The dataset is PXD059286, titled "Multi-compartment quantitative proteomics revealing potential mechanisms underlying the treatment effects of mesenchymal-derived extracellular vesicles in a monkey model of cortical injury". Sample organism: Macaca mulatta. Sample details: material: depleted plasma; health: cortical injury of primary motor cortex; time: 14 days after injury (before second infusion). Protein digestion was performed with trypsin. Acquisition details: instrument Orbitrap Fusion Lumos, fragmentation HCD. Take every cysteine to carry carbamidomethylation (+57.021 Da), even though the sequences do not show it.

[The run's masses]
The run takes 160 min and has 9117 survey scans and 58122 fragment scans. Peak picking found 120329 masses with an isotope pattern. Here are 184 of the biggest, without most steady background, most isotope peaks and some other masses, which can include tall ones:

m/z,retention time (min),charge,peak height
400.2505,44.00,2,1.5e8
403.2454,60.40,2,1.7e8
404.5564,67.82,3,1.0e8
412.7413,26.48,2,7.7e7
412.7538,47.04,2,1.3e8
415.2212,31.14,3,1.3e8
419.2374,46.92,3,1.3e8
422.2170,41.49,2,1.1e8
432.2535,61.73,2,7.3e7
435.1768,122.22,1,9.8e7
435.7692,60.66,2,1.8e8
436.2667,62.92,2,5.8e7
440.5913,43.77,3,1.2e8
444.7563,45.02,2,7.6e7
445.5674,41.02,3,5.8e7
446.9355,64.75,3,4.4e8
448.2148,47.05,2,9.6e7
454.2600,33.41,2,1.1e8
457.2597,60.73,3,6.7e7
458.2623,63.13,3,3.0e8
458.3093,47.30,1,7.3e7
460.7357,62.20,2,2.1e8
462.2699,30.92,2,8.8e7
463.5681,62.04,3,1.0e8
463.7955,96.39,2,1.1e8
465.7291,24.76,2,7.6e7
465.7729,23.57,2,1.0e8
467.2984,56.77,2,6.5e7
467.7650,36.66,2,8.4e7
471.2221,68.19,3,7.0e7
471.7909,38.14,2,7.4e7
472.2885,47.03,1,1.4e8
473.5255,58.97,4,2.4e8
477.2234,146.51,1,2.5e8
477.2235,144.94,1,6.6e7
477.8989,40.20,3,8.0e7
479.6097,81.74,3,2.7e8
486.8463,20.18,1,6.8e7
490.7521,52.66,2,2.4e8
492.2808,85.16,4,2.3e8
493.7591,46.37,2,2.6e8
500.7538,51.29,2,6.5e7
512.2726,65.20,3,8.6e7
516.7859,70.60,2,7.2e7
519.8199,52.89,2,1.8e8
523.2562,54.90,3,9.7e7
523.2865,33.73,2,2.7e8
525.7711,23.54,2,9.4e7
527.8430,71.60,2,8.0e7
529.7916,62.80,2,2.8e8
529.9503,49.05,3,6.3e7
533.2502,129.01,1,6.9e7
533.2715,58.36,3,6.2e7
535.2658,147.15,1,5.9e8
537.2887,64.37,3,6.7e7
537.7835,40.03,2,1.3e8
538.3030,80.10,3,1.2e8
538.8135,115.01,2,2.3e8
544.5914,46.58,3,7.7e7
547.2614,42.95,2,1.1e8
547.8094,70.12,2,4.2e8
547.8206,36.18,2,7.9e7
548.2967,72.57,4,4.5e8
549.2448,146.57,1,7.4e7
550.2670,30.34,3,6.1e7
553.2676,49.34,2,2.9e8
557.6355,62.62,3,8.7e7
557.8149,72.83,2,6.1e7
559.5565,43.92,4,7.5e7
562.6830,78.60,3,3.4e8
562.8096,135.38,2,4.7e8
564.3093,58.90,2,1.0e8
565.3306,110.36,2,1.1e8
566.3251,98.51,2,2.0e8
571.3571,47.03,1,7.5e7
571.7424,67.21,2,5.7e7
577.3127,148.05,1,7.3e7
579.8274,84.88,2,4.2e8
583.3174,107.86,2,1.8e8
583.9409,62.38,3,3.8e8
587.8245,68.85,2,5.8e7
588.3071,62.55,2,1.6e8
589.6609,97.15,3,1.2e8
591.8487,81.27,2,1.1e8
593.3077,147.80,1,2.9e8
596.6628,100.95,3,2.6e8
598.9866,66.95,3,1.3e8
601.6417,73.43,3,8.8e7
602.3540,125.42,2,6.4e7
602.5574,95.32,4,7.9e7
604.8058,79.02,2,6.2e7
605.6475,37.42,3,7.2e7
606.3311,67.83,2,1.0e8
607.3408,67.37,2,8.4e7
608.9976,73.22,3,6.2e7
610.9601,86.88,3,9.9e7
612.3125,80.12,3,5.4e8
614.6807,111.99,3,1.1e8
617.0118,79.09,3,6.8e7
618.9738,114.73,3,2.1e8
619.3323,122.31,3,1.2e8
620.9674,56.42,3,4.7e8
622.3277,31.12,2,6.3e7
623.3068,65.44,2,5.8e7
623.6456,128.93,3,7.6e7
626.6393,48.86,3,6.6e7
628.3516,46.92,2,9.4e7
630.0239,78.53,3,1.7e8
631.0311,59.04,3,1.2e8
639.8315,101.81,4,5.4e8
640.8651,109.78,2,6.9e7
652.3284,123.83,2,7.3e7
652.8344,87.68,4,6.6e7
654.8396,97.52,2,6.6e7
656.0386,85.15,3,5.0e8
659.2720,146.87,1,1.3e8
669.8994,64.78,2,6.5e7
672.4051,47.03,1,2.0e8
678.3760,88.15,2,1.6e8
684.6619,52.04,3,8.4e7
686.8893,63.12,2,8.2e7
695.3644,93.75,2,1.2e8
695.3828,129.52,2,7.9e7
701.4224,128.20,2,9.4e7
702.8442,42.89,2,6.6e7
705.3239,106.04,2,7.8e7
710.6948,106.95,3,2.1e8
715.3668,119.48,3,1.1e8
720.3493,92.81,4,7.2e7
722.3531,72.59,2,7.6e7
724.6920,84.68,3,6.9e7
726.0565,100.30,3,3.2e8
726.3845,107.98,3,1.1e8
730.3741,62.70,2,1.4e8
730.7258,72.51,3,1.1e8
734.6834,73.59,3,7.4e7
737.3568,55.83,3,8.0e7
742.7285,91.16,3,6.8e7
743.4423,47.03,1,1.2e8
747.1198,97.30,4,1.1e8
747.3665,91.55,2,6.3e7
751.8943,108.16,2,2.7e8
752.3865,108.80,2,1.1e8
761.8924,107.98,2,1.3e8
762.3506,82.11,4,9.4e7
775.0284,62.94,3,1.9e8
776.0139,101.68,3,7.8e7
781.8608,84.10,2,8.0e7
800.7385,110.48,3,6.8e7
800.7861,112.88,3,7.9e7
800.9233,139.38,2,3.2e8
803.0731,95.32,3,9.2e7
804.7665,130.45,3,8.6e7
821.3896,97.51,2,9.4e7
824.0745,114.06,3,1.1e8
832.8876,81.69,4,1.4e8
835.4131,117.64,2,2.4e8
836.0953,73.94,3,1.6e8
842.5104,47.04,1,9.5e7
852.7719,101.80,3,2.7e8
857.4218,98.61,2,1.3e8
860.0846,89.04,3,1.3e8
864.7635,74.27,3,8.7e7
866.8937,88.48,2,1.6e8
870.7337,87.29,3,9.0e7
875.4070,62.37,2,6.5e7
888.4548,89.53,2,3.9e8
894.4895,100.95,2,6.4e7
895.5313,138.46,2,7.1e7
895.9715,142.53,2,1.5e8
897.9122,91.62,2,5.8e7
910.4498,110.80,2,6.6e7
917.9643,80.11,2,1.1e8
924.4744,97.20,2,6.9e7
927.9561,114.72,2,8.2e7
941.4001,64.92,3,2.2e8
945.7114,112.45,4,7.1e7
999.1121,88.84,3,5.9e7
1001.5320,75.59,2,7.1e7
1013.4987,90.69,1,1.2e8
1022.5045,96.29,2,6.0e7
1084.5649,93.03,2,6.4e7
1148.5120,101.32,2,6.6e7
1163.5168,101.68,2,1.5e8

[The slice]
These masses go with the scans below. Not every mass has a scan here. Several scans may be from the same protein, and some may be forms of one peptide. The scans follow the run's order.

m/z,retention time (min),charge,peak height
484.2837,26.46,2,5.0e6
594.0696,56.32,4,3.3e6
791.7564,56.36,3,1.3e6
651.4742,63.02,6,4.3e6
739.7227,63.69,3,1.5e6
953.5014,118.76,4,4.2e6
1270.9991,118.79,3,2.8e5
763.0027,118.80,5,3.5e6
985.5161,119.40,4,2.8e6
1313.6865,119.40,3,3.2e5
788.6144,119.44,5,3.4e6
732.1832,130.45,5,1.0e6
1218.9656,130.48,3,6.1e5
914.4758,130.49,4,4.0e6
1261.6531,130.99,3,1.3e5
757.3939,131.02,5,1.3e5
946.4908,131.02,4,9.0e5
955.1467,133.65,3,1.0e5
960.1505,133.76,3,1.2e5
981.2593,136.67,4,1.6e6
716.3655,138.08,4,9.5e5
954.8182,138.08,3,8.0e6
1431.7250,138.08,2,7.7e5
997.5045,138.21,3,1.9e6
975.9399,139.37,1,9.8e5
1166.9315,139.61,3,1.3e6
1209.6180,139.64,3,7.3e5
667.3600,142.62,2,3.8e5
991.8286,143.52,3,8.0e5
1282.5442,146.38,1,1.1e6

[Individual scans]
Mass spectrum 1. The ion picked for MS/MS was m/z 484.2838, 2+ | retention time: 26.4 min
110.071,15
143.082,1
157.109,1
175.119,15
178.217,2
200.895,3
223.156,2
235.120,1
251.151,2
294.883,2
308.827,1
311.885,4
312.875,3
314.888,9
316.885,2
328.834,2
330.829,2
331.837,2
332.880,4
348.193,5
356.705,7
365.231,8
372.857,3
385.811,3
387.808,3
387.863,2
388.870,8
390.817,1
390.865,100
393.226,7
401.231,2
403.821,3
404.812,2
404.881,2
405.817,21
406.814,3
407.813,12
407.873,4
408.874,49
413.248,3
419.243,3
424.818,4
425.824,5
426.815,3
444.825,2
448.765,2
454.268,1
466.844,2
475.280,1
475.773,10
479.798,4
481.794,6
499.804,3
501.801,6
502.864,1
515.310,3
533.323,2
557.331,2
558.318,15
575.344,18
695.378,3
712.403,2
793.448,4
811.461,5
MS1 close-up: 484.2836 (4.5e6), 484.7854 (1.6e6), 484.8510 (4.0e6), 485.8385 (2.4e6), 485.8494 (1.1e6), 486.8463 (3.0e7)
Potential peptides: {"AALHPFRR": "99%"}
Fragment assignments: 575.344 -> y4 | 110.071 -> imm. H | 175.119 -> y1 | 558.318 -> y4-NH3 | 475.773 -> precursor-NH3 2+ | 365.231 -> a4 | 356.705 -> y5 2+ | 393.226 -> b4 | 348.193 -> y5-NH3 2+ | 793.448 -> b7 | 695.378 -> y5-NH3 | 413.248 -> y6 2+ | 419.243 -> internal-ALHP | 712.403 -> y5 | 401.231 -> internal-PFR | 448.765 -> y7 2+ | 557.331 -> y4-H2O | 475.280 -> precursor-H2O 2+ | 143.082 -> b2 | 157.109 -> y1-H2O

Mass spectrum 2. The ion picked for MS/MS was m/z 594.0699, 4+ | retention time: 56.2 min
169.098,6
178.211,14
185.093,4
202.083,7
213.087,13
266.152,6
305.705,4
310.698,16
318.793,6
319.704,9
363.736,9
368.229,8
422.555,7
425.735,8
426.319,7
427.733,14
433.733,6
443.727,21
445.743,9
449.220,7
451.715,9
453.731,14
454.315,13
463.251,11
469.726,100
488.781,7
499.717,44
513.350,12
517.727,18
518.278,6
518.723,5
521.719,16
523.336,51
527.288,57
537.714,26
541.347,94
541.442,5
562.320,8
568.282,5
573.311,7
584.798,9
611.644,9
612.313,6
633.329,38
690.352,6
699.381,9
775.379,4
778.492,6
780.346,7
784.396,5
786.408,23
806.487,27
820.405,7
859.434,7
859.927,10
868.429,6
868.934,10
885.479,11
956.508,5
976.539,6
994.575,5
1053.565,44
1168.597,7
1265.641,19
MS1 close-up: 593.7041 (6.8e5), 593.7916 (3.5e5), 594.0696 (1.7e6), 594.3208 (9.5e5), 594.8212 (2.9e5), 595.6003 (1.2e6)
Potential peptides: {"RLAISPPATSNPDPAVSHVTNTK": "99%"}
Fragment assignments: 541.347 -> b5 | 527.288 -> y10 2+ | 523.336 -> b5-H2O | 1053.565 -> y10 | 633.329 -> y12 2+ | 806.487 -> b8 | 786.408 -> y7 | 1265.641 -> y12 | 310.698 -> b6-H2O 2+ | 454.315 -> b4 | 213.087 -> internal-PD | 513.350 -> a5 | 463.251 -> y4 | 885.479 -> y8 | 868.934 -> y17 2+ 13C | 859.927 -> y17-NH3 2+ | 611.644 -> y18 3+ | 584.798 -> y11 2+ | 319.704 -> b6 2+ | 699.381 -> y6 | 368.229 -> b7 2+ | 562.320 -> y5 | 426.319 -> a4 | 422.555 -> y12 3+ | 1168.597 -> y11 | 202.083 -> internal-SN | 488.781 -> b10-H2O 2+ | 859.434 -> y17-H2O 2+ | 868.429 -> y17 2+ | 169.098 -> internal-PA | 266.152 -> internal-PPA | 778.492 -> a8 | 518.278 -> y10-H2O 2+ | 690.352 -> y13 2+ | 956.508 -> y9 | 994.575 -> b10 | 784.396 -> y15 2+ | 185.093 -> internal-SP | 775.379 -> y15-H2O 2+

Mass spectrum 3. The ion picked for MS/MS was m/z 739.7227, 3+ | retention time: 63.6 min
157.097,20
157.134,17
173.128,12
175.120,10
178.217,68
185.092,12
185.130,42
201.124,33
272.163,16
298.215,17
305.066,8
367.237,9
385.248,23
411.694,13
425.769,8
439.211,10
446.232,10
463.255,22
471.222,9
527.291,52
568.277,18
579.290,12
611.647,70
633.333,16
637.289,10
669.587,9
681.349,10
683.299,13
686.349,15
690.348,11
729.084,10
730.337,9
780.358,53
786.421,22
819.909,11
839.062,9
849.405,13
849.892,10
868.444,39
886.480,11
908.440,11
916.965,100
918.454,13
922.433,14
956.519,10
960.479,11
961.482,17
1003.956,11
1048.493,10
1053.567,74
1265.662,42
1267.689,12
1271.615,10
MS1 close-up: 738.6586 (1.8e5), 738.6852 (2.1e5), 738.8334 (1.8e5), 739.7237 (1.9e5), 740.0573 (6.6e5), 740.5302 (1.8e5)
Compared with scan 2, this peptide measures about 156.10 Da lighter. Shared peaks include that scan's y7, y9, y10, y10 2+, y12, y12 2+, y13 2+ and y17 2+. Shifted by that mass: scan 2's b4 to 298.215 (b3 here), b5 to 385.248 (b4 here).
Potential peptides: {"LAISPPATSNPDPAVSHVTNTK": "99%"}
Fragment assignments: 916.965 -> y18 2+ | 1053.567 -> y10 | 527.291 -> y10 2+ | 185.130 -> b2 | 1265.662 -> y12 | 868.444 -> y17 2+ | 201.124 -> internal-IS | 385.248 -> b4 | 463.255 -> y4 | 786.421 -> y7 | 157.097 -> internal-SP-CO | 568.277 -> internal-PPATSN | 157.134 -> a2 | 298.215 -> b3 | 633.333 -> y12 2+ | 272.163 -> internal-AIS | 185.092 -> internal-SP | 173.128 -> internal-IS-CO | 908.440 -> y18-NH3 2+ | 819.909 -> y16 2+ | 690.348 -> y13 2+ | 960.479 -> y19 2+ | 956.519 -> y9 | 681.349 -> y13-H2O 2+ | 446.232 -> y4-NH3 | 367.237 -> b4-H2O | 471.222 -> internal-PATSN

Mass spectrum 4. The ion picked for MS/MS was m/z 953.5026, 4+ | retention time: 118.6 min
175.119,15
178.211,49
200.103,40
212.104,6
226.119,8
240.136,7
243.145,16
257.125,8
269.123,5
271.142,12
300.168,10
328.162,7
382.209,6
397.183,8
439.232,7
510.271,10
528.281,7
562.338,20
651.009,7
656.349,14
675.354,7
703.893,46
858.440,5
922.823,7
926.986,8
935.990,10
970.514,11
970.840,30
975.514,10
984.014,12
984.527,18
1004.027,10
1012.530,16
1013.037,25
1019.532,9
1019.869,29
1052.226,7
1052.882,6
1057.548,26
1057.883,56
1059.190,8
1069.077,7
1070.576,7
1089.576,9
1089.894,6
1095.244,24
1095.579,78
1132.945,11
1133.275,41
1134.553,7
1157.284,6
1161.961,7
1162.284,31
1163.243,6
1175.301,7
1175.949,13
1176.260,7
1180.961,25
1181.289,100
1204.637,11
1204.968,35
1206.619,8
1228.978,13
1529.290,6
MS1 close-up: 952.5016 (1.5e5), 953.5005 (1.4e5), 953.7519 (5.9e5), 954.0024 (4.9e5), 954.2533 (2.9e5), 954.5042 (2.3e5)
Potential peptides: {"AGAAGSLLNFGSGVLSSGQLGPPGPPDAPDRAALHPFRR": "90%"}
Fragment assignments: 1181.289 -> y35 3+ 13C | 1095.579 -> y32 3+ 13C | 1057.883 -> y31 3+ 13C | 703.893 -> y12 2+ | 1133.275 -> y33 3+ 13C | 200.103 -> b3 | 1204.968 -> y36 3+ 13C | 970.840 -> y29 3+ 13C | 1019.869 -> y30 3+ 13C | 1057.548 -> y31 3+ | 1013.037 -> y19 2+ 13C | 1180.961 -> y35 3+ | 1095.244 -> y32 3+ | 562.338 -> y9 2+ | 243.145 -> a4 | 1012.530 -> y19 2+ | 175.119 -> y1 | 656.349 -> y18 3+ | 984.014 -> y18 2+ | 271.142 -> b4 | 1132.945 -> y33 3+ | 970.514 -> y29 3+ | 1204.637 -> y36 3+ | 300.168 -> a5 | 510.271 -> b7-H2O | 975.514 -> y18-NH3 2+ | 1004.027 -> y19-NH3 2+ | 1019.532 -> y30 3+ | 926.986 -> y17-NH3 2+ | 397.183 -> b6-H2O | 257.125 -> internal-GAAG | 528.281 -> b7 | 1161.961 -> y34 3+ | 675.354 -> y19 3+ | 1069.077 -> y20 2+ | 328.162 -> b5

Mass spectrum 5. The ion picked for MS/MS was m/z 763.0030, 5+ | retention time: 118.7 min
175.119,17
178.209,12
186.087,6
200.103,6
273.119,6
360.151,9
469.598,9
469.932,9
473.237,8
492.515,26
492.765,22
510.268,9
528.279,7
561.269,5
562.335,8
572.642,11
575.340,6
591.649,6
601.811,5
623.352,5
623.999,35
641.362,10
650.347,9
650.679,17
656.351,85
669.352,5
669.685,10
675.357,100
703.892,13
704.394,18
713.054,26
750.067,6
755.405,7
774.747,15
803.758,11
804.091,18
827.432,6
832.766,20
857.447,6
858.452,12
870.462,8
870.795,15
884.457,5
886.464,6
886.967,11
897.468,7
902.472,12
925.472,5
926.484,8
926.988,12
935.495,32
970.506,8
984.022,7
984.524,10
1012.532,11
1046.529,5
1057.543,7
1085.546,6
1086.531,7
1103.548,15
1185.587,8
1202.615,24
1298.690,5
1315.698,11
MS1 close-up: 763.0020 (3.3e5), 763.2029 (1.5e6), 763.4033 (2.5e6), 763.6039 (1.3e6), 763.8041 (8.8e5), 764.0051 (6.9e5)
Same neutral mass as scan 4, in a different charge state and at about the same time. The peaks in common include scan 4's y9 2+, y12 2+, y18 2+, y18 3+, y19 2+, y19 3+, y29 3+ and y31 3+.
Potential peptides: {"AGAAGSLLNFGSGVLSSGQLGPPGPPDAPDRAALHPFRR": "99%"}
Fragment assignments: 675.357 -> y19 3+ | 656.351 -> y18 3+ | 623.999 -> y17 3+ | 935.495 -> y17 2+ | 713.054 -> y20 3+ | 1202.615 -> b14 | 832.766 -> y24 3+ | 804.091 -> y23 3+ 13C | 704.394 -> y12 2+ 13C | 175.119 -> y1 | 774.747 -> y22 3+ | 1103.548 -> b13 | 870.795 -> y25 3+ 13C | 703.892 -> y12 2+ | 858.452 -> y15 2+ | 902.472 -> b10 | 926.988 -> y17-NH3 2+ | 1315.698 -> b15 | 803.758 -> y23 3+ | 1012.532 -> y19 2+ | 572.642 -> y15 3+ | 886.967 -> y16 2+ | 984.524 -> y18 2+ 13C | 641.362 -> b8 | 469.932 -> y12 3+ 13C | 510.268 -> b7-H2O | 469.598 -> y12 3+ | 360.151 -> internal-SSGQ | 870.462 -> y25 3+ | 562.335 -> y9 2+ | 926.484 -> y17-H2O 2+ | 1185.587 -> b14-NH3 | 970.506 -> y29 3+ | 1086.531 -> b13-NH3 | 528.279 -> b7 | 1057.543 -> y31 3+ | 984.022 -> y18 2+ | 755.405 -> b9 | 200.103 -> b3 | 1085.546 -> b13-H2O | 186.087 -> internal-GQ | 273.119 -> internal-SGQ | 591.649 -> y16 3+ | 575.340 -> y4 | 561.269 -> internal-PPGPPD | 623.352 -> b8-H2O | 1046.529 -> b12 | 884.457 -> b10-H2O

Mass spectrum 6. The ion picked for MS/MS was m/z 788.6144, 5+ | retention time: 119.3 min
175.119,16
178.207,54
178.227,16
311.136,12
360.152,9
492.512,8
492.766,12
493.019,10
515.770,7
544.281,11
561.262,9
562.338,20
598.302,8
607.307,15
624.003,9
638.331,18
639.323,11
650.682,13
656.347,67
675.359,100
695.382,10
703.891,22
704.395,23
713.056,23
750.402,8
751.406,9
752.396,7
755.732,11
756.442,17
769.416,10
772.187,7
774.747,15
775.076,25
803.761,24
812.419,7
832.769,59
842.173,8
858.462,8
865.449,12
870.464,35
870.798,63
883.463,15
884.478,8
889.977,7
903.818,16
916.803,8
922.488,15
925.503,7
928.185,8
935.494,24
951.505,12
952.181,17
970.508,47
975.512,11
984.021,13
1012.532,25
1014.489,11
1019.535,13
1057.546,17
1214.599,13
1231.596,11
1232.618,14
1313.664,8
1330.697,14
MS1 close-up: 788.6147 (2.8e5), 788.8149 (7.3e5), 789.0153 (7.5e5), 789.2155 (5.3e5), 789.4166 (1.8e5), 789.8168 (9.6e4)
Relative to scan 4, the neutral mass is about 128.05 Da heavier. Recurring here: that scan's y9 2+, y12 2+, y18 2+, y19 2+, y19 3+, y29 3+, y30 3+ and y31 3+. Moved by the same mass: that scan's b7 to 656.347 (b8 here).
Potential peptides: {"QAGAAGSLLNFGSGVLSSGQLGPPGPPDAPDRAALHPFRR": "99%"}
Fragment assignments: 675.359 -> y19 3+ | 656.347 -> b8 | 870.798 -> y25 3+ 13C | 832.769 -> y24 3+ | 970.508 -> y29 3+ | 870.464 -> y25 3+ | 775.076 -> y22 3+ 13C | 1012.532 -> y19 2+ | 803.761 -> y23 3+ | 935.494 -> y17 2+ | 713.056 -> y20 3+ | 704.395 -> y12 2+ 13C | 703.891 -> y12 2+ | 562.338 -> y9 2+ | 638.331 -> b8-H2O | 1057.546 -> y31 3+ | 175.119 -> y1 | 883.463 -> b10 | 922.488 -> y27 3+ | 774.747 -> y22 3+ | 1330.697 -> b15 | 1019.535 -> y30 3+ | 1214.599 -> b14-NH3 | 984.021 -> y18 2+ | 951.505 -> y28 3+ | 865.449 -> b10-H2O | 311.136 -> b4-NH3 | 975.512 -> y18-NH3 2+ | 755.732 -> y21 3+ | 1231.596 -> b14 | 769.416 -> b9 | 695.382 -> y5-NH3 | 624.003 -> y17 3+ | 751.406 -> b9-H2O | 360.152 -> internal-SSGQ | 1313.664 -> b15-NH3 | 858.462 -> y15 2+ | 752.396 -> b9-NH3

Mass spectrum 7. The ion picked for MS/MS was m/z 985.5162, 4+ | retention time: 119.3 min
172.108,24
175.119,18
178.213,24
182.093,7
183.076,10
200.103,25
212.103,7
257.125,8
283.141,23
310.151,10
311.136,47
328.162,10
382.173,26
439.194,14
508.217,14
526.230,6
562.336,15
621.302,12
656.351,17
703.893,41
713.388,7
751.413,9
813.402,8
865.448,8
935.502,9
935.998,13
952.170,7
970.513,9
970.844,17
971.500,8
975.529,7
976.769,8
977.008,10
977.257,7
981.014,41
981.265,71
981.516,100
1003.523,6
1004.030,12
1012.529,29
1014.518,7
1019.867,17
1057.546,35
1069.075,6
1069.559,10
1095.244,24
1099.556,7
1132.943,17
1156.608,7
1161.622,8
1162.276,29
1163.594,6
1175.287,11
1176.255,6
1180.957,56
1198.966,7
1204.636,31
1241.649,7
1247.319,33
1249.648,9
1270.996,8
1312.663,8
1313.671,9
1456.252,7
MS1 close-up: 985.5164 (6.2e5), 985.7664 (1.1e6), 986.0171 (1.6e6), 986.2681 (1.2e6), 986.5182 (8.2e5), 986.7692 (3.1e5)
Same neutral mass as scan 6, in a different charge state and at about the same time. The peaks in common include scan 6's y1, y9 2+, y12 2+, y17 2+, y19 2+, y29 3+ and y31 3+.
Potential peptides: {"QAGAAGSLLNFGSGVLSSGQLGPPGPPDAPDRAALHPFRR": "90%"}
Fragment assignments: 981.516 -> precursor-NH3 4+ 13C | 981.265 -> precursor-NH3 4+ | 1180.957 -> y35 3+ | 311.136 -> b4-NH3 | 703.893 -> y12 2+ | 981.014 -> precursor-H2O 4+ | 1057.546 -> y31 3+ | 1247.319 -> y38 3+ | 1204.636 -> y36 3+ | 1012.529 -> y19 2+ | 382.173 -> b5-NH3 | 200.103 -> b2 | 172.108 -> a2 | 1095.244 -> y32 3+ | 175.119 -> y1 | 970.844 -> y29 3+ 13C | 656.351 -> y18 3+ | 1132.943 -> y33 3+ | 562.336 -> y9 2+ | 439.194 -> b6-NH3 | 935.998 -> y17 2+ 13C | 1004.030 -> y19-NH3 2+ | 310.151 -> b4-H2O | 328.162 -> b4 | 183.076 -> b2-NH3 | 935.502 -> y17 2+ | 1313.671 -> b15-H2O 13C | 970.513 -> y29 3+ | 751.413 -> b9-H2O | 865.448 -> b10-H2O | 257.125 -> b3 | 1161.622 -> y22 2+ | 1312.663 -> b15-H2O | 1270.996 -> y39 3+ | 182.093 -> b2-H2O | 1003.523 -> y19-H2O 2+ | 1069.075 -> y20 2+ | 526.230 -> b7-NH3

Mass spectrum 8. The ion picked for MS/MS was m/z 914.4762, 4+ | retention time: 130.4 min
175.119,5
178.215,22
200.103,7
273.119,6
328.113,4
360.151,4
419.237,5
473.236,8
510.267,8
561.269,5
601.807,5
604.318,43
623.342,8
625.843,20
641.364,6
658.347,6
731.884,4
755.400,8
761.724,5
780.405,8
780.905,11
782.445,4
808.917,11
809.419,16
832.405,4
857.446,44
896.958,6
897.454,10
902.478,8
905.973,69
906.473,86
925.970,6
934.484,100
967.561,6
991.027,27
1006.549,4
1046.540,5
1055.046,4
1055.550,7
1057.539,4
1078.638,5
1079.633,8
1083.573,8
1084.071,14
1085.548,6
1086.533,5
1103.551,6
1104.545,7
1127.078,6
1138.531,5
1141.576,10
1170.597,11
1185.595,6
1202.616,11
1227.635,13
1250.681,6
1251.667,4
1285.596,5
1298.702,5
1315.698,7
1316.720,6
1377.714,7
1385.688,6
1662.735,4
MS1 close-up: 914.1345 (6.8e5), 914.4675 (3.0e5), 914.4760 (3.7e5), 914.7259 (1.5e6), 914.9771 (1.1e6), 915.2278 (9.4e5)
Against scan 5, this peptide measures about 156.10 Da lighter. Recurring here: that scan's b8, b9, b10, b12, b13, b14, b15 and y1. Moved by the same mass, divided by the ion's charge: that scan's y4 to 419.237 (y3 here), y12 2+ to 625.843 (y11 2+ here), y15 2+ to 780.405 (y14 2+ here), y16 2+ to 808.917 (y15 2+ here), y17 2+ to 857.446 (y16 2+ here).
Potential peptides: {"AGAAGSLLNFGSGVLSSGQLGPPGPPDAPDRAALHPFR": "99%"}
Fragment assignments: 934.484 -> y18 2+ | 906.473 -> y17 2+ 13C | 905.973 -> y17 2+ | 857.446 -> y16 2+ | 604.318 -> y17 3+ | 991.027 -> y19 2+ | 625.843 -> y11 2+ | 809.419 -> y15 2+ 13C | 1084.071 -> y21 2+ 13C | 808.917 -> y15 2+ | 1170.597 -> y23 2+ | 1202.616 -> b14 | 780.905 -> y14 2+ 13C | 897.454 -> y17-NH3 2+ | 902.478 -> b10 | 1083.573 -> y21 2+ | 780.405 -> y14 2+ | 510.267 -> b7-H2O | 755.400 -> b9 | 623.342 -> b8-H2O | 1315.698 -> b15 | 200.103 -> b3 | 1055.550 -> y20 2+ 13C | 1104.545 -> b13 13C | 1103.551 -> b13 | 1385.688 -> b16-NH3 | 641.364 -> b8 | 1185.595 -> b14-NH3 | 925.970 -> y18-NH3 2+ | 1127.078 -> y22 2+ | 1085.548 -> b13-H2O | 896.958 -> y17-H2O 2+ | 273.119 -> internal-SGQ | 967.561 -> y8 | 1250.681 -> y11 | 1086.533 -> b13-NH3 | 1046.540 -> b12 | 175.119 -> y1 | 419.237 -> y3 | 561.269 -> internal-PPGPPD | 731.884 -> y13 2+ | 1055.046 -> y20 2+ | 360.151 -> internal-SSGQ

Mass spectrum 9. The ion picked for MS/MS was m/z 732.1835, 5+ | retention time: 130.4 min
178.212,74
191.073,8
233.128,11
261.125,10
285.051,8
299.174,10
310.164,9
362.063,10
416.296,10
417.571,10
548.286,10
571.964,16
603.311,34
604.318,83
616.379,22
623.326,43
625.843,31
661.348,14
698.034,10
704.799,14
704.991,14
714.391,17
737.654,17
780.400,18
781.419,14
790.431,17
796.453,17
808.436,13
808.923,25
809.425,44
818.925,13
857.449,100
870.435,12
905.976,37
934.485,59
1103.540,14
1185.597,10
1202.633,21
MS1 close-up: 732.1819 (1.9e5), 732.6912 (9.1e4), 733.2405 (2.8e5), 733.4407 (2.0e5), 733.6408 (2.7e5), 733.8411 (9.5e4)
Potential peptides: {"AGAAGSLLNFGSGVLSSGQLGPPGPPDAPDRAALHPFR as its M+2 isotope": "60%"}
Fragment assignments: 857.449 -> y16 2+ | 604.318 -> y17 3+ | 934.485 -> y18 2+ | 809.425 -> y15 2+ 13C | 623.326 -> y18 3+ | 905.976 -> y17 2+ | 625.843 -> y11 2+ | 808.923 -> y15 2+ | 1202.633 -> b14 | 780.400 -> y14 2+ | 571.964 -> y16 3+ | 1103.540 -> b13 | 1185.597 -> b14-NH3 | 417.571 -> y11 3+ | 299.174 -> internal-GQL

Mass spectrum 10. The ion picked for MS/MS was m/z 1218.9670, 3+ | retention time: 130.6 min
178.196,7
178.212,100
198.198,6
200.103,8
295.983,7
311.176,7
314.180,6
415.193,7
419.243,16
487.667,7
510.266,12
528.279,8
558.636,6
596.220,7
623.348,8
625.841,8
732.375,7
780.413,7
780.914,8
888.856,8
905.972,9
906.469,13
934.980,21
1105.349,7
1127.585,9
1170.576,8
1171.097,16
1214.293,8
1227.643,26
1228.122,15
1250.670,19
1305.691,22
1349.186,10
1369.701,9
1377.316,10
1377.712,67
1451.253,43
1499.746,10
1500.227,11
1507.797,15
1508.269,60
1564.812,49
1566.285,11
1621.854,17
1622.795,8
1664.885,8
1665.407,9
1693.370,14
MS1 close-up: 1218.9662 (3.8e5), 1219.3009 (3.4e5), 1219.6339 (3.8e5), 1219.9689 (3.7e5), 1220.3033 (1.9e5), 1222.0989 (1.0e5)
Same neutral mass as scan 8, at another charge and at about the same time. Shared peaks include scan 8's b3, y3, y11, y11 2+, y14 2+, y17 2+ and y23 2+.
Potential peptides: {"AGAAGSLLNFGSGVLSSGQLGPPGPPDAPDRAALHPFR": "60%"}
Fragment assignments: 1250.670 -> y11 | 419.243 -> y3 | 906.469 -> y17 2+ 13C | 510.266 -> b7-H2O | 905.972 -> y17 2+ | 200.103 -> b3 | 780.914 -> y14 2+ 13C | 625.841 -> y11 2+ | 623.348 -> b8-H2O | 528.279 -> b7 | 1170.576 -> y23 2+ | 780.413 -> y14 2+ | 415.193 -> b6

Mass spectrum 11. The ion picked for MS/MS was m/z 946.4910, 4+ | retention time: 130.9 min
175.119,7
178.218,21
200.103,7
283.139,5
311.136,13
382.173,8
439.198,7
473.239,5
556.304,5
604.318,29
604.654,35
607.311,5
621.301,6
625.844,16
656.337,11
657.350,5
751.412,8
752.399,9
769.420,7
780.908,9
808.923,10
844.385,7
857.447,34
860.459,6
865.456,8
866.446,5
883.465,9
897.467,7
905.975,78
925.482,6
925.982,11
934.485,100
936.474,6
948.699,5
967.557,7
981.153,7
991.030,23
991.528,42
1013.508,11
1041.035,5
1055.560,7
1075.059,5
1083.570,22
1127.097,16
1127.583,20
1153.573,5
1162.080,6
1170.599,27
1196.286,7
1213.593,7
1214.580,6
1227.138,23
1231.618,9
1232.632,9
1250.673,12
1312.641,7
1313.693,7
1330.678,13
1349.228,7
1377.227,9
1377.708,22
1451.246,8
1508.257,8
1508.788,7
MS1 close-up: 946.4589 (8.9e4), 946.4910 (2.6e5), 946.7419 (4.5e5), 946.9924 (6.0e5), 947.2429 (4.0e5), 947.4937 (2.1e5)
Compared with scan 8, the neutral mass is about 128.06 Da heavier. Shared peaks include that scan's y16 2+, y17 2+, y17 3+, y18 2+, y19 2+, y21 2+, y22 2+ and y23 2+. Shifted by that mass: that scan's b8 to 769.420 (b9 here), b9 to 883.465 (b10 here), b13 to 1231.618 (b14 here), b14 to 1330.678 (b15 here).
Potential peptides: {"QAGAAGSLLNFGSGVLSSGQLGPPGPPDAPDRAALHPFR": "99%"}
Fragment assignments: 934.485 -> y18 2+ | 905.975 -> y17 2+ | 991.528 -> y19 2+ 13C | 604.654 -> y17 3+ 13C | 857.447 -> y16 2+ | 604.318 -> y17 3+ | 1170.599 -> y23 2+ | 991.030 -> y19 2+ | 1227.138 -> y24 2+ | 1083.570 -> y21 2+ | 625.844 -> y11 2+ | 1127.097 -> y22 2+ | 311.136 -> b4-NH3 | 1330.678 -> b15 | 1250.673 -> y11 | 1013.508 -> b11-NH3 | 656.337 -> b8 | 925.982 -> y18-NH3 2+ | 808.923 -> y15 2+ | 1232.632 -> b14 13C | 883.465 -> b10 | 1377.227 -> y28 2+ | 1231.618 -> b14 | 752.399 -> b9-NH3 | 751.412 -> b9-H2O | 865.456 -> b10-H2O | 382.173 -> b5-NH3 | 439.198 -> b6-NH3 | 200.103 -> b2 | 769.420 -> b9 | 175.119 -> y1 | 897.467 -> y17-NH3 2+ | 967.557 -> y8 | 1213.593 -> b14-H2O | 1162.080 -> y23-NH3 2+ | 1214.580 -> b14-NH3 | 925.482 -> y18-H2O 2+ | 866.446 -> b10-NH3 | 1075.059 -> y21-NH3 2+ | 556.304 -> y4

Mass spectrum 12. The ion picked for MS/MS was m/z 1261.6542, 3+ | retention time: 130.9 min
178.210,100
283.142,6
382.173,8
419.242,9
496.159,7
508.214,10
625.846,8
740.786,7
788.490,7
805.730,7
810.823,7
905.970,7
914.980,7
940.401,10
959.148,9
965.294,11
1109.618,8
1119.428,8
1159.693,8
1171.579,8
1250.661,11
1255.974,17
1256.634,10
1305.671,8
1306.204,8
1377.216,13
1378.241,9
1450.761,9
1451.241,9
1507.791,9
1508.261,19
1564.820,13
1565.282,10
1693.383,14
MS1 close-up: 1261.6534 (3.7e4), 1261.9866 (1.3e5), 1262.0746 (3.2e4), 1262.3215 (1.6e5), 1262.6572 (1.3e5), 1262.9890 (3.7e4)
The same neutral mass as scan 11, at another charge and at about the same time. Recurring here: scan 11's y11, y11 2+, y17 2+ and y28 2+.
Potential peptides: {"QAGAAGSLLNFGSGVLSSGQLGPPGPPDAPDRAALHPFR": "60%"}
Fragment assignments: 1255.974 -> precursor-NH3 3+ | 1377.216 -> y28 2+ | 1250.661 -> y11 | 419.242 -> y3 | 1450.761 -> y29 2+ | 1507.791 -> y30 2+ | 625.846 -> y11 2+ | 382.173 -> b5-NH3 | 905.970 -> y17 2+

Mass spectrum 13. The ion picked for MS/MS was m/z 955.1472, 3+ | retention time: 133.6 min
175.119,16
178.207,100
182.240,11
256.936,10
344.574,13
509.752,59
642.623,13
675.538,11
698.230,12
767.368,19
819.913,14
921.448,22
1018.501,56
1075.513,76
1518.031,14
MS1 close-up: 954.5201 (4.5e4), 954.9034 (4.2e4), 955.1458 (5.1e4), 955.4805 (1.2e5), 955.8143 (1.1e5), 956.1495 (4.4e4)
Potential peptides: {"AGAAGSLLN[+0.9840]FGSGVLSSGQLGPPGPPDAPDR": "45%", "AGAAGSLLNFGSGVLSSGQ[+0.9840]LGPPGPPDAPDR": "10%"}
Fragment assignments (best match): 1075.513 -> y11 | 509.752 -> y10 2+ | 1018.501 -> y10 | 921.448 -> y9 | 767.368 -> y7 | 175.119 -> y1

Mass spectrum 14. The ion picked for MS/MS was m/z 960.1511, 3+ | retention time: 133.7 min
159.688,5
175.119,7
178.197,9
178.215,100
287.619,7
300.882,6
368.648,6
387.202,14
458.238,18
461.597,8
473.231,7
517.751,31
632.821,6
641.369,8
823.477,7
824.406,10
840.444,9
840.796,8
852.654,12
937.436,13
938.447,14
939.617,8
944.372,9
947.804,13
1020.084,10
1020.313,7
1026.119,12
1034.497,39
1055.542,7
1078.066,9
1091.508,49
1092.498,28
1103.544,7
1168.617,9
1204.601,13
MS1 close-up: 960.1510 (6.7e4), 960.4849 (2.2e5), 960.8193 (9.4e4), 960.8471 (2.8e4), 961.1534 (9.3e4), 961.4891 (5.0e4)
Potential peptides: {"AGAAGSLLNFGSGVLSSGQLGPP[+15.9949]GPPDAPDR": "35%"}
Fragment assignments: 1091.508 -> y11 | 1034.497 -> y10 | 517.751 -> y10 2+ | 458.238 -> y4 | 938.447 -> y9 13C | 387.202 -> y3 | 937.436 -> y9 | 1204.601 -> y12 | 824.406 -> y8 | 641.369 -> b8 | 175.119 -> y1 | 1103.544 -> b13

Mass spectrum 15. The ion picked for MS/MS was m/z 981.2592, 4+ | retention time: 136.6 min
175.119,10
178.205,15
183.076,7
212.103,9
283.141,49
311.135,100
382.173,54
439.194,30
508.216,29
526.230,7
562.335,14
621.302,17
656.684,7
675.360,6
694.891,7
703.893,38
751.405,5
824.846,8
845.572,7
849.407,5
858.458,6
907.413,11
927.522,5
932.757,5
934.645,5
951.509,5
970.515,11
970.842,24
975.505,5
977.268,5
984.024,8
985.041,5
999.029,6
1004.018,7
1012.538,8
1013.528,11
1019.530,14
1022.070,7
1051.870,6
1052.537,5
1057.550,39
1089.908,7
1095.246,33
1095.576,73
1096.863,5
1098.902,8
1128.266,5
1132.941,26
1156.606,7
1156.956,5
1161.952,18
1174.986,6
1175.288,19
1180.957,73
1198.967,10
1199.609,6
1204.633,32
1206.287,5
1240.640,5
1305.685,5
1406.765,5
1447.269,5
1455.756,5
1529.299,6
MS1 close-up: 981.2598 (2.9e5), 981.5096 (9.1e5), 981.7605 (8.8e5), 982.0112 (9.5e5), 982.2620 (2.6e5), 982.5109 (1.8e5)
Relative to scan 6, the neutral mass is about 17.03 Da lighter. The peaks in common include that scan's y15 2+, y18 2+, y19 2+, y19 3+, y28 3+, y29 3+, y30 3+ and y31 3+.
Potential peptides: {"[-17.0265]-QAGAAGSLLNFGSGVLSSGQLGPPGPPDAPDRAALHPFRR": "90%"}
Fragment assignments: 311.135 -> b4 | 1095.576 -> y32 3+ 13C | 1180.957 -> y35 3+ | 382.173 -> b5 | 283.141 -> a4 | 1057.550 -> y31 3+ | 703.893 -> y12 2+ | 1095.246 -> y32 3+ | 1204.633 -> y36 3+ | 439.194 -> b6 | 508.216 -> b7-H2O | 1132.941 -> y33 3+ | 970.842 -> y29 3+ 13C | 1161.952 -> y34 3+ | 621.302 -> b8-H2O | 1019.530 -> y30 3+ | 562.335 -> y9 2+ | 970.515 -> y29 3+ | 175.119 -> y1 | 212.103 -> a3 | 1012.538 -> y19 2+ | 984.024 -> y18 2+ | 526.230 -> b7 | 183.076 -> b2 | 1004.018 -> y19-NH3 2+ | 694.891 -> y12-H2O 2+ | 858.458 -> y15 2+ | 675.360 -> y19 3+ | 1406.765 -> y12 | 849.407 -> b10-NH3 | 951.509 -> y28 3+ | 975.505 -> y18-NH3 2+

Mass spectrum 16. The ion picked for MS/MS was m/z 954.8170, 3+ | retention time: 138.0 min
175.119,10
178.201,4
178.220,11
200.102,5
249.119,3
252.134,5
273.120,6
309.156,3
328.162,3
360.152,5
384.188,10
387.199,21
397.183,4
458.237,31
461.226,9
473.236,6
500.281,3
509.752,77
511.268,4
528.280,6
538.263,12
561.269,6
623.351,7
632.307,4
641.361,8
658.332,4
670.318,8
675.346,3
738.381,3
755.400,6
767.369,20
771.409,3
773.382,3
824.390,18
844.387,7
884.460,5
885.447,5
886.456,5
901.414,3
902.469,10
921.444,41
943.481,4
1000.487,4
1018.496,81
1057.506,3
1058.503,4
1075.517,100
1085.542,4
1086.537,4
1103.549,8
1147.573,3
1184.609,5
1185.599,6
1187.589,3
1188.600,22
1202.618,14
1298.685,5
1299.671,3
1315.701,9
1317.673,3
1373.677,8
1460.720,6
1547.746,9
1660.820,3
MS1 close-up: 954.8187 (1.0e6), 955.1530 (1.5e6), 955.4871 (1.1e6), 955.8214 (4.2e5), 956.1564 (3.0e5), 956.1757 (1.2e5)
Against scan 8, the neutral mass is about 792.45 Da lighter. The peaks in common include that scan's b3, b8, b9, b10, b13, b14, b15 and y1. Moved by the same mass, divided by the ion's charge: scan 8's y11 to 458.237 (y4 here), y14 2+ to 384.188 (y7 2+ here), y16 2+ to 461.226 (y9 2+ here), y17 2+ to 509.752 (y10 2+ here), y18 2+ to 538.263 (y11 2+ here).
Potential peptides: {"AGAAGSLLNFGSGVLSSGQLGPPGPPDAPDR": "99%"}
Fragment assignments: 1075.517 -> y11 | 1018.496 -> y10 | 509.752 -> y10 2+ | 921.444 -> y9 | 458.237 -> y4 | 1188.600 -> y12 | 387.199 -> y3 | 767.369 -> y7 | 824.390 -> y8 | 1202.618 -> b14 | 538.263 -> y11 2+ | 902.469 -> b10 | 175.119 -> y1 | 384.188 -> y7 2+ | 461.226 -> y9 2+ | 1547.746 -> y16 | 1315.701 -> b15 | 670.318 -> y6 | 1373.677 -> y14 | 641.361 -> b8 | 1103.549 -> b13 | 623.351 -> b8-H2O | 528.280 -> b7 | 561.269 -> internal-PPGPPD | 273.120 -> y2-NH3 | 755.400 -> b9 | 1460.720 -> y15 | 1185.599 -> b14-NH3 | 886.456 -> b10-NH3 13C | 1298.685 -> b15-NH3 | 360.152 -> internal-SSGQ | 1184.609 -> b14-H2O | 252.134 -> internal-GPP | 884.460 -> b10-H2O | 885.447 -> b10-NH3 | 200.102 -> b3 | 397.183 -> b6-H2O | 1086.537 -> b13-H2O 13C | 1085.542 -> b13-H2O | 1000.487 -> y10-H2O | 1058.503 -> y11-H2O 13C | 943.481 -> y20-H2O 2+ | 738.381 -> b9-NH3 | 500.281 -> a7 | 1057.506 -> y11-H2O | 309.156 -> internal-GPPG | 328.162 -> b5 | 1660.820 -> y17

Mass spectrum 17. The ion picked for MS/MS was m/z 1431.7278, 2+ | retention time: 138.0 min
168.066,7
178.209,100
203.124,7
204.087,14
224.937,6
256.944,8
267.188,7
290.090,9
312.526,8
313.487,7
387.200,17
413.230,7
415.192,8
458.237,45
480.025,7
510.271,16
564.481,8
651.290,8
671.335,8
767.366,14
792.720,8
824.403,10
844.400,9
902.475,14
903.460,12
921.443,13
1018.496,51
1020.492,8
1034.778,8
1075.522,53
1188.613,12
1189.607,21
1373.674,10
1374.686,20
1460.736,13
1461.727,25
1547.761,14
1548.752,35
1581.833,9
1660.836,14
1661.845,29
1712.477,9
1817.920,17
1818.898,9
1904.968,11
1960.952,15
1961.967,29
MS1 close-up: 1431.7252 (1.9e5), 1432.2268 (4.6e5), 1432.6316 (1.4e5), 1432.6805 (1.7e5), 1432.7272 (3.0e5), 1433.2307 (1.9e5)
Same neutral mass as scan 16, at another charge and at about the same time. Shared peaks include that scan's y9, y10, y11, y12, y14, y15, y16 and y17.
Potential peptides: {"AGAAGSLLNFGSGVLSSGQLGPPGPPDAPDR": "90%"}
Fragment assignments: 1075.522 -> y11 | 1018.496 -> y10 | 458.237 -> y4 | 1961.967 -> y21 13C | 387.200 -> y3 | 510.271 -> b7-H2O | 1960.952 -> y21 | 1547.761 -> y16 | 902.475 -> b10 | 767.366 -> y7 | 1660.836 -> y17 | 1460.736 -> y15 | 921.443 -> y9 | 1188.613 -> y12 | 824.403 -> y8 | 1373.674 -> y14 | 415.192 -> b6

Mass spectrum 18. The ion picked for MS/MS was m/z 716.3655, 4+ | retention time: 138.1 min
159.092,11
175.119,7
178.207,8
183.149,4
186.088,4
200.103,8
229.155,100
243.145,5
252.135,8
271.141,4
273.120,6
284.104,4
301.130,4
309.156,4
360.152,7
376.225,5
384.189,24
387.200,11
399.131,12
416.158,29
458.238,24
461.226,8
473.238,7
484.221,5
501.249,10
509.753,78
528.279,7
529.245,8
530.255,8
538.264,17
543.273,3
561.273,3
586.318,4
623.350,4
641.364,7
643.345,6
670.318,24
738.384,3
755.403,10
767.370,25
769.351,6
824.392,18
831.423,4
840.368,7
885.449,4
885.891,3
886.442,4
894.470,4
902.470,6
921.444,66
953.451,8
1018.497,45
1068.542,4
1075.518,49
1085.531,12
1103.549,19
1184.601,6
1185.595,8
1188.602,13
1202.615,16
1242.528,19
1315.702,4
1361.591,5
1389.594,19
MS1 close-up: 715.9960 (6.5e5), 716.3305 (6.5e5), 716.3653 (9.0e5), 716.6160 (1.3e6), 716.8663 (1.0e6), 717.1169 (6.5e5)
Same neutral mass as scan 16, at another charge and at about the same time. Shared peaks include scan 16's y8, y9, y9 2+, y10, y10 2+, y11, y11 2+ and y12.
Potential peptides: {"AGAAGSLLNFGSGVLSSGQLGPPGPPDAPDR": "99%"}
Fragment assignments: 509.753 -> y10 2+ | 921.444 -> y9 | 1075.518 -> y11 | 1018.497 -> y10 | 767.370 -> y7 | 384.189 -> y7 2+ | 458.238 -> y4 | 670.318 -> y6 | 1103.549 -> b13 | 824.392 -> y8 | 538.264 -> y11 2+ | 1202.615 -> b14 | 1188.602 -> y12 | 1085.531 -> b13-H2O | 387.200 -> y3 | 755.403 -> b9 | 461.226 -> y9 2+ | 1185.595 -> b14-NH3 | 252.135 -> internal-GPP | 200.103 -> b3 | 175.119 -> y1 | 641.364 -> b8 | 360.152 -> internal-SSGQ | 528.279 -> b7 | 273.120 -> y2-NH3 | 902.470 -> b10 | 1184.601 -> b14-H2O | 243.145 -> a4 | 271.141 -> b4 | 186.088 -> internal-GQ | 309.156 -> internal-GPPG | 623.350 -> b8-H2O | 1315.702 -> b15 | 885.449 -> b10-NH3 | 738.384 -> b9-NH3

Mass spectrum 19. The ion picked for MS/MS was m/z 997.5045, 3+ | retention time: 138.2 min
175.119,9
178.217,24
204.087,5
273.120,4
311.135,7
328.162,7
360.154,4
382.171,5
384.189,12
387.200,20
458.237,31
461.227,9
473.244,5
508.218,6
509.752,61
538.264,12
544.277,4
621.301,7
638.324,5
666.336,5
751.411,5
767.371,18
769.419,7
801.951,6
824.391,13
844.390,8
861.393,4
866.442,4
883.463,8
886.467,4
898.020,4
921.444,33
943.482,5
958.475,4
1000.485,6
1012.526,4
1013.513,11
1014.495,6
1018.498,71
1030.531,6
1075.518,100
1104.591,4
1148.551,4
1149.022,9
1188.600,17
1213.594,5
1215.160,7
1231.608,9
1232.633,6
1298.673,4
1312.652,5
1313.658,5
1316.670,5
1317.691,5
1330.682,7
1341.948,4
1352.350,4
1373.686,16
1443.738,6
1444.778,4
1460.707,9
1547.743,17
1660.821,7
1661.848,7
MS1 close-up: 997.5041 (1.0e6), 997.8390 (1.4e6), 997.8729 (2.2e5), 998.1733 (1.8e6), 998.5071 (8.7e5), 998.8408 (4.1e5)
Against scan 17, this peptide measures about 128.05 Da heavier. Recurring here: scan 17's y9, y10, y11, y12, y14, y15, y16 and y17. Shifted by that mass: scan 17's b10 to 1030.531 (b11 here).
Potential peptides: {"QAGAAGSLLNFGSGVLSSGQLGPPGPPDAPDR": "99%"}
Fragment assignments: 1075.518 -> y11 | 1018.498 -> y10 | 509.752 -> y10 2+ | 921.444 -> y9 | 458.237 -> y4 | 387.200 -> y3 | 767.371 -> y7 | 1188.600 -> y12 | 1547.743 -> y16 | 1373.686 -> y14 | 824.391 -> y8 | 538.264 -> y11 2+ | 384.189 -> y7 2+ | 1013.513 -> b11-NH3 | 461.227 -> y9 2+ | 175.119 -> y1 | 1460.707 -> y15 | 1231.608 -> b14 | 883.463 -> b10 | 1660.821 -> y17 | 311.135 -> b4-NH3 | 328.162 -> b4 | 769.419 -> b9 | 1330.682 -> b15 | 1030.531 -> b11 | 1000.485 -> y10-H2O | 1313.658 -> b15-NH3 | 1316.670 -> y13 | 1213.594 -> b14-H2O | 1312.652 -> b15-H2O | 943.482 -> y20-H2O 2+ | 382.171 -> b5-NH3 | 751.411 -> b9-H2O | 638.324 -> b8-H2O | 273.120 -> y2-NH3 | 866.442 -> b10-NH3 | 360.154 -> internal-SSGQ | 1012.526 -> b11-H2O

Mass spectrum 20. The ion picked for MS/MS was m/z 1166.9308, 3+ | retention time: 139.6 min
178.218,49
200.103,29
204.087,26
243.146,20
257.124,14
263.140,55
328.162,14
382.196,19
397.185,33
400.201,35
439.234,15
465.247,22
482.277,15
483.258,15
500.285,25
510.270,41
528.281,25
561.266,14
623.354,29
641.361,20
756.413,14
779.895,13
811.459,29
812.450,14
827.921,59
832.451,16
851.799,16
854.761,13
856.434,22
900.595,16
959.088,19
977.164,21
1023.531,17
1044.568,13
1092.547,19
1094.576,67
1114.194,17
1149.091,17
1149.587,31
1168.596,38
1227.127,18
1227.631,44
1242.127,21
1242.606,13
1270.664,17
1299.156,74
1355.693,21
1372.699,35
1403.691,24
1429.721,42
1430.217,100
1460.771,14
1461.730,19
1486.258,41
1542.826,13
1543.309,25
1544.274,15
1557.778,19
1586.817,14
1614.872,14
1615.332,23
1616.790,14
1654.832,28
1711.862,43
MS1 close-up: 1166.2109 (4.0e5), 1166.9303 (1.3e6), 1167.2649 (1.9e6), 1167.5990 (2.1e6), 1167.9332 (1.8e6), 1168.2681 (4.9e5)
Compared with scan 8, this peptide measures about 156.11 Da lighter. The peaks in common include scan 8's b3 and b8. Moved by the same mass, divided by the ion's charge: scan 8's y3 to 263.140 (y2 here), y8 to 811.459 (y7 here), y11 to 1094.576 (y10 here), y17 2+ to 827.921 (y16 2+ here), y18 2+ to 856.434 (y17 2+ here).
Potential peptides: {"AGAAGSLLNFGSGVLSSGQLGPPGPPDAPDRAALHPF": "99%"}
Fragment assignments: 1430.217 -> y29 2+ 13C | 1299.156 -> y27 2+ | 1094.576 -> y10 | 827.921 -> y16 2+ | 263.140 -> y2 | 1227.631 -> y25 2+ 13C | 1711.862 -> y17 | 1429.721 -> y29 2+ | 1486.258 -> y30 2+ | 510.270 -> b7-H2O | 1372.699 -> y28 2+ | 400.201 -> y3 | 397.185 -> b6-H2O | 1149.587 -> y23 2+ 13C | 811.459 -> y7 | 200.103 -> b3 | 623.354 -> b8-H2O | 1654.832 -> y16 | 528.281 -> b7 | 500.285 -> a7 | 1403.691 -> y13 | 856.434 -> y17 2+ | 641.361 -> b8 | 1092.547 -> y22 2+ | 1557.778 -> y15 | 1227.127 -> y25 2+ | 1149.091 -> y23 2+ | 1023.531 -> y9 | 1270.664 -> y26 2+ | 561.266 -> internal-PPGPPD | 257.124 -> internal-GAAG | 328.162 -> b5

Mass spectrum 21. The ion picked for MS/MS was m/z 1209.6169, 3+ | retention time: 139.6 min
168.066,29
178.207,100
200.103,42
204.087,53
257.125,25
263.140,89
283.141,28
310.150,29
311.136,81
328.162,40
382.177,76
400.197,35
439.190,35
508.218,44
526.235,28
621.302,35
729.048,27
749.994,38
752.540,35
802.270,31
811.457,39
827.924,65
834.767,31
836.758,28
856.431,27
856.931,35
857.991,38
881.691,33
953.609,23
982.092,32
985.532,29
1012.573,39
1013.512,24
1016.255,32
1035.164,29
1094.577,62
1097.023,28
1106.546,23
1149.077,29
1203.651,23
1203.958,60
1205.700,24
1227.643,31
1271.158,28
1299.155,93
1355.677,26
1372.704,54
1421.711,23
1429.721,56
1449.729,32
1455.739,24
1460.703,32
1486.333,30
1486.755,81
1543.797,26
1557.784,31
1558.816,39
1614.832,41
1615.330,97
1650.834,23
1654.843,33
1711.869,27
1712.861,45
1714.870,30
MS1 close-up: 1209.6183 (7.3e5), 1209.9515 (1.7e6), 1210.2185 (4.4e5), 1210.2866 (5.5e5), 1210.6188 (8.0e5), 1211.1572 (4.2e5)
Against scan 20, this peptide measures about 128.06 Da heavier. The peaks in common include that scan's y16, y16 2+, y17, y17 2+, y23 2+, y27 2+, y28 2+ and y29 2+. Moved by the same mass: that scan's b3 to 328.162 (b4 here).
Potential peptides: {"QAGAAGSLLNFGSGVLSSGQLGPPGPPDAPDRAALHPF": "90%"}
Fragment assignments: 1615.330 -> y33 2+ 13C | 1299.155 -> y27 2+ | 263.140 -> y2 | 311.136 -> b4-NH3 | 1486.755 -> b32 2+ | 382.177 -> b5-NH3 | 827.924 -> y16 2+ | 1094.577 -> y10 | 1203.958 -> precursor-NH3 3+ | 1429.721 -> y29 2+ | 1372.704 -> y28 2+ | 1712.861 -> y17 13C | 200.103 -> b2 | 1614.832 -> y33 2+ | 328.162 -> b4 | 811.457 -> y7 | 439.190 -> b6-NH3 | 856.931 -> y17 2+ 13C | 400.197 -> y3 | 1654.843 -> y16 | 1557.784 -> y15 | 1149.077 -> y23 2+ | 310.150 -> b4-H2O | 526.235 -> b7-NH3 | 856.431 -> y17 2+ | 1711.869 -> y17 | 257.125 -> b3 | 1013.512 -> b11-NH3

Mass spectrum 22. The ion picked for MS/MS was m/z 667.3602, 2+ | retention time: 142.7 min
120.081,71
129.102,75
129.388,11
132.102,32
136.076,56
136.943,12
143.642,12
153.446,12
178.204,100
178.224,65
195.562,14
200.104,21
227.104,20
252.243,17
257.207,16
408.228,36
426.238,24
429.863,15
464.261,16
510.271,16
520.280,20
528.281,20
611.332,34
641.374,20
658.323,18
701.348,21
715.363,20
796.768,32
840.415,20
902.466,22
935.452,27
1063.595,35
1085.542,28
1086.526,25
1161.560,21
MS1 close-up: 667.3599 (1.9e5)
Compared with scan 16, the neutral mass is about 1528.72 Da lighter. Shared peaks include scan 16's b3, b7, b8 and b10. Shifted by that mass: scan 16's y17 to 132.102 (y1 here).
Potential peptides: {"AGAAGSLLNFGSGVL": "90%"}
Fragment assignments: 120.081 -> imm. F | 1063.595 -> y11 | 132.102 -> y1 | 1085.542 -> b13-H2O | 1086.526 -> b13-NH3 | 902.466 -> b10 | 200.104 -> b3 | 528.281 -> b7 | 641.374 -> b8 | 510.271 -> b7-H2O

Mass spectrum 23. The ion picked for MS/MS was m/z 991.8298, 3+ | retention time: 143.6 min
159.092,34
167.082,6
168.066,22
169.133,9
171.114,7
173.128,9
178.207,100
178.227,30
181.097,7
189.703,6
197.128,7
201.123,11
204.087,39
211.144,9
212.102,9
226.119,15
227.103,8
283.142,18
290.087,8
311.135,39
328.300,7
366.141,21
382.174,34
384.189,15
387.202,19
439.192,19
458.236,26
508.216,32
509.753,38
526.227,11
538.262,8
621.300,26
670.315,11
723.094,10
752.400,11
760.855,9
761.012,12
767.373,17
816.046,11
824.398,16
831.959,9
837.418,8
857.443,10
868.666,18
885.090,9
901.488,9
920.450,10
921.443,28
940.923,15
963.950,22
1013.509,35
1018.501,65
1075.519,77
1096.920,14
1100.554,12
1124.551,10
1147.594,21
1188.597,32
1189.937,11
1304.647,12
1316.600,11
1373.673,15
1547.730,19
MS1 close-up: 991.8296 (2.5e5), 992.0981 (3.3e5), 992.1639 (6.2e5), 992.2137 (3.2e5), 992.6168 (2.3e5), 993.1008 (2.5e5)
Against scan 19, this peptide measures about 17.02 Da lighter. Shared peaks include that scan's y9, y10, y10 2+, y11, y11 2+, y12, y14 and y16. Shifted by that mass: scan 19's b4 to 311.135, b9 to 752.400, b11 to 1013.509.
Potential peptides: {"[-17.0265]-QAGAAGSLLNFGSGVLSSGQLGPPGPPDAPDR": "99%"}
Fragment assignments: 1075.519 -> y11 | 1018.501 -> y10 | 311.135 -> b4 | 509.753 -> y10 2+ | 1013.509 -> b11 | 382.174 -> b5 | 1188.597 -> y12 | 508.216 -> b7-H2O | 921.443 -> y9 | 458.236 -> y4 | 621.300 -> b8-H2O | 439.192 -> b6 | 1547.730 -> y16 | 387.202 -> y3 | 283.142 -> a4 | 767.373 -> y7 | 824.398 -> y8 | 1373.673 -> y14 | 384.189 -> y7 2+ | 526.227 -> b7 | 670.315 -> y6 | 201.123 -> internal-SL | 752.400 -> b9 | 173.128 -> internal-SL-CO | 212.102 -> a3 | 538.262 -> y11 2+ | 171.114 -> internal-LG

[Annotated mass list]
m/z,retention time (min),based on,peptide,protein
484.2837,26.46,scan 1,AALHPFRR,ITIH4
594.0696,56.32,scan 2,RLAISPPATSNPDPAVSHVTNTK,ITIH4
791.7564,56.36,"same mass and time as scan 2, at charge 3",RLAISPPATSNPDPAVSHVTNTK,ITIH4
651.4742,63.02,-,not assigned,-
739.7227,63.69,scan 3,LAISPPATSNPDPAVSHVTNTK,ITIH4
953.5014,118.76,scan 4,AGAAGSLLNFGSGVLSSGQLGPPGPPDAPDRAALHPFRR,ITIH4
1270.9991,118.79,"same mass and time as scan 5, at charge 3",AGAAGSLLNFGSGVLSSGQLGPPGPPDAPDRAALHPFRR,ITIH4
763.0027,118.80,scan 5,AGAAGSLLNFGSGVLSSGQLGPPGPPDAPDRAALHPFRR,ITIH4
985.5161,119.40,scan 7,QAGAAGSLLNFGSGVLSSGQLGPPGPPDAPDRAALHPFRR,ITIH4
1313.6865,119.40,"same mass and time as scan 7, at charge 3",QAGAAGSLLNFGSGVLSSGQLGPPGPPDAPDRAALHPFRR,ITIH4
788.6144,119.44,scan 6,QAGAAGSLLNFGSGVLSSGQLGPPGPPDAPDRAALHPFRR,ITIH4
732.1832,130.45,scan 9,AGAAGSLLNFGSGVLSSGQLGPPGPPDAPDRAALHPFR as its M+2 isotope (uncertain),"ITIH4, if the peptide is right"
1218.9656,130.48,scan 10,AGAAGSLLNFGSGVLSSGQLGPPGPPDAPDRAALHPFR (uncertain),"ITIH4, if the peptide is right"
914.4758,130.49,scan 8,AGAAGSLLNFGSGVLSSGQLGPPGPPDAPDRAALHPFR,ITIH4
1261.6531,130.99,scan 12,QAGAAGSLLNFGSGVLSSGQLGPPGPPDAPDRAALHPFR (uncertain),"ITIH4, if the peptide is right"
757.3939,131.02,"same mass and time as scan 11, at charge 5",QAGAAGSLLNFGSGVLSSGQLGPPGPPDAPDRAALHPFR,ITIH4
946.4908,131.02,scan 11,QAGAAGSLLNFGSGVLSSGQLGPPGPPDAPDRAALHPFR,ITIH4
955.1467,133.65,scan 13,AGAAGSLLN[+0.9840]FGSGVLSSGQLGPPGPPDAPDR (only a guess),"ITIH4, if the peptide is right"
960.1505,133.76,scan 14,AGAAGSLLNFGSGVLSSGQLGPP[+15.9949]GPPDAPDR (only a guess),"ITIH4, if the peptide is right"
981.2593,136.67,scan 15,[-17.0265]-QAGAAGSLLNFGSGVLSSGQLGPPGPPDAPDRAALHPFRR,ITIH4
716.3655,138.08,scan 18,AGAAGSLLNFGSGVLSSGQLGPPGPPDAPDR,ITIH4
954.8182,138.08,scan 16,AGAAGSLLNFGSGVLSSGQLGPPGPPDAPDR,ITIH4
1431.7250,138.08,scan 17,AGAAGSLLNFGSGVLSSGQLGPPGPPDAPDR,ITIH4
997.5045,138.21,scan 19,QAGAAGSLLNFGSGVLSSGQLGPPGPPDAPDR,ITIH4
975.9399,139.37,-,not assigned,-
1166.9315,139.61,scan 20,AGAAGSLLNFGSGVLSSGQLGPPGPPDAPDRAALHPF,ITIH4
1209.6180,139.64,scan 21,QAGAAGSLLNFGSGVLSSGQLGPPGPPDAPDRAALHPF,ITIH4
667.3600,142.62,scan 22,AGAAGSLLNFGSGVL,ITIH4
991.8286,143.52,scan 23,[-17.0265]-QAGAAGSLLNFGSGVLSSGQLGPPGPPDAPDR,ITIH4
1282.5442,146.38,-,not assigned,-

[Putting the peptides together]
- Scans 1, 2, 3, 4, 5, 6, 7, 8, 11, 15, 16, 17, 18, 19, 20, 21, 22 and 23: 12 peptides of Inter-alpha-trypsin inhibitor heavy chain 4 (ITIH4, F7GAF7). These scans cover residues 650-711 of its 926 residues. Scans 9, 10, 12, 13 and 14 may belong here too.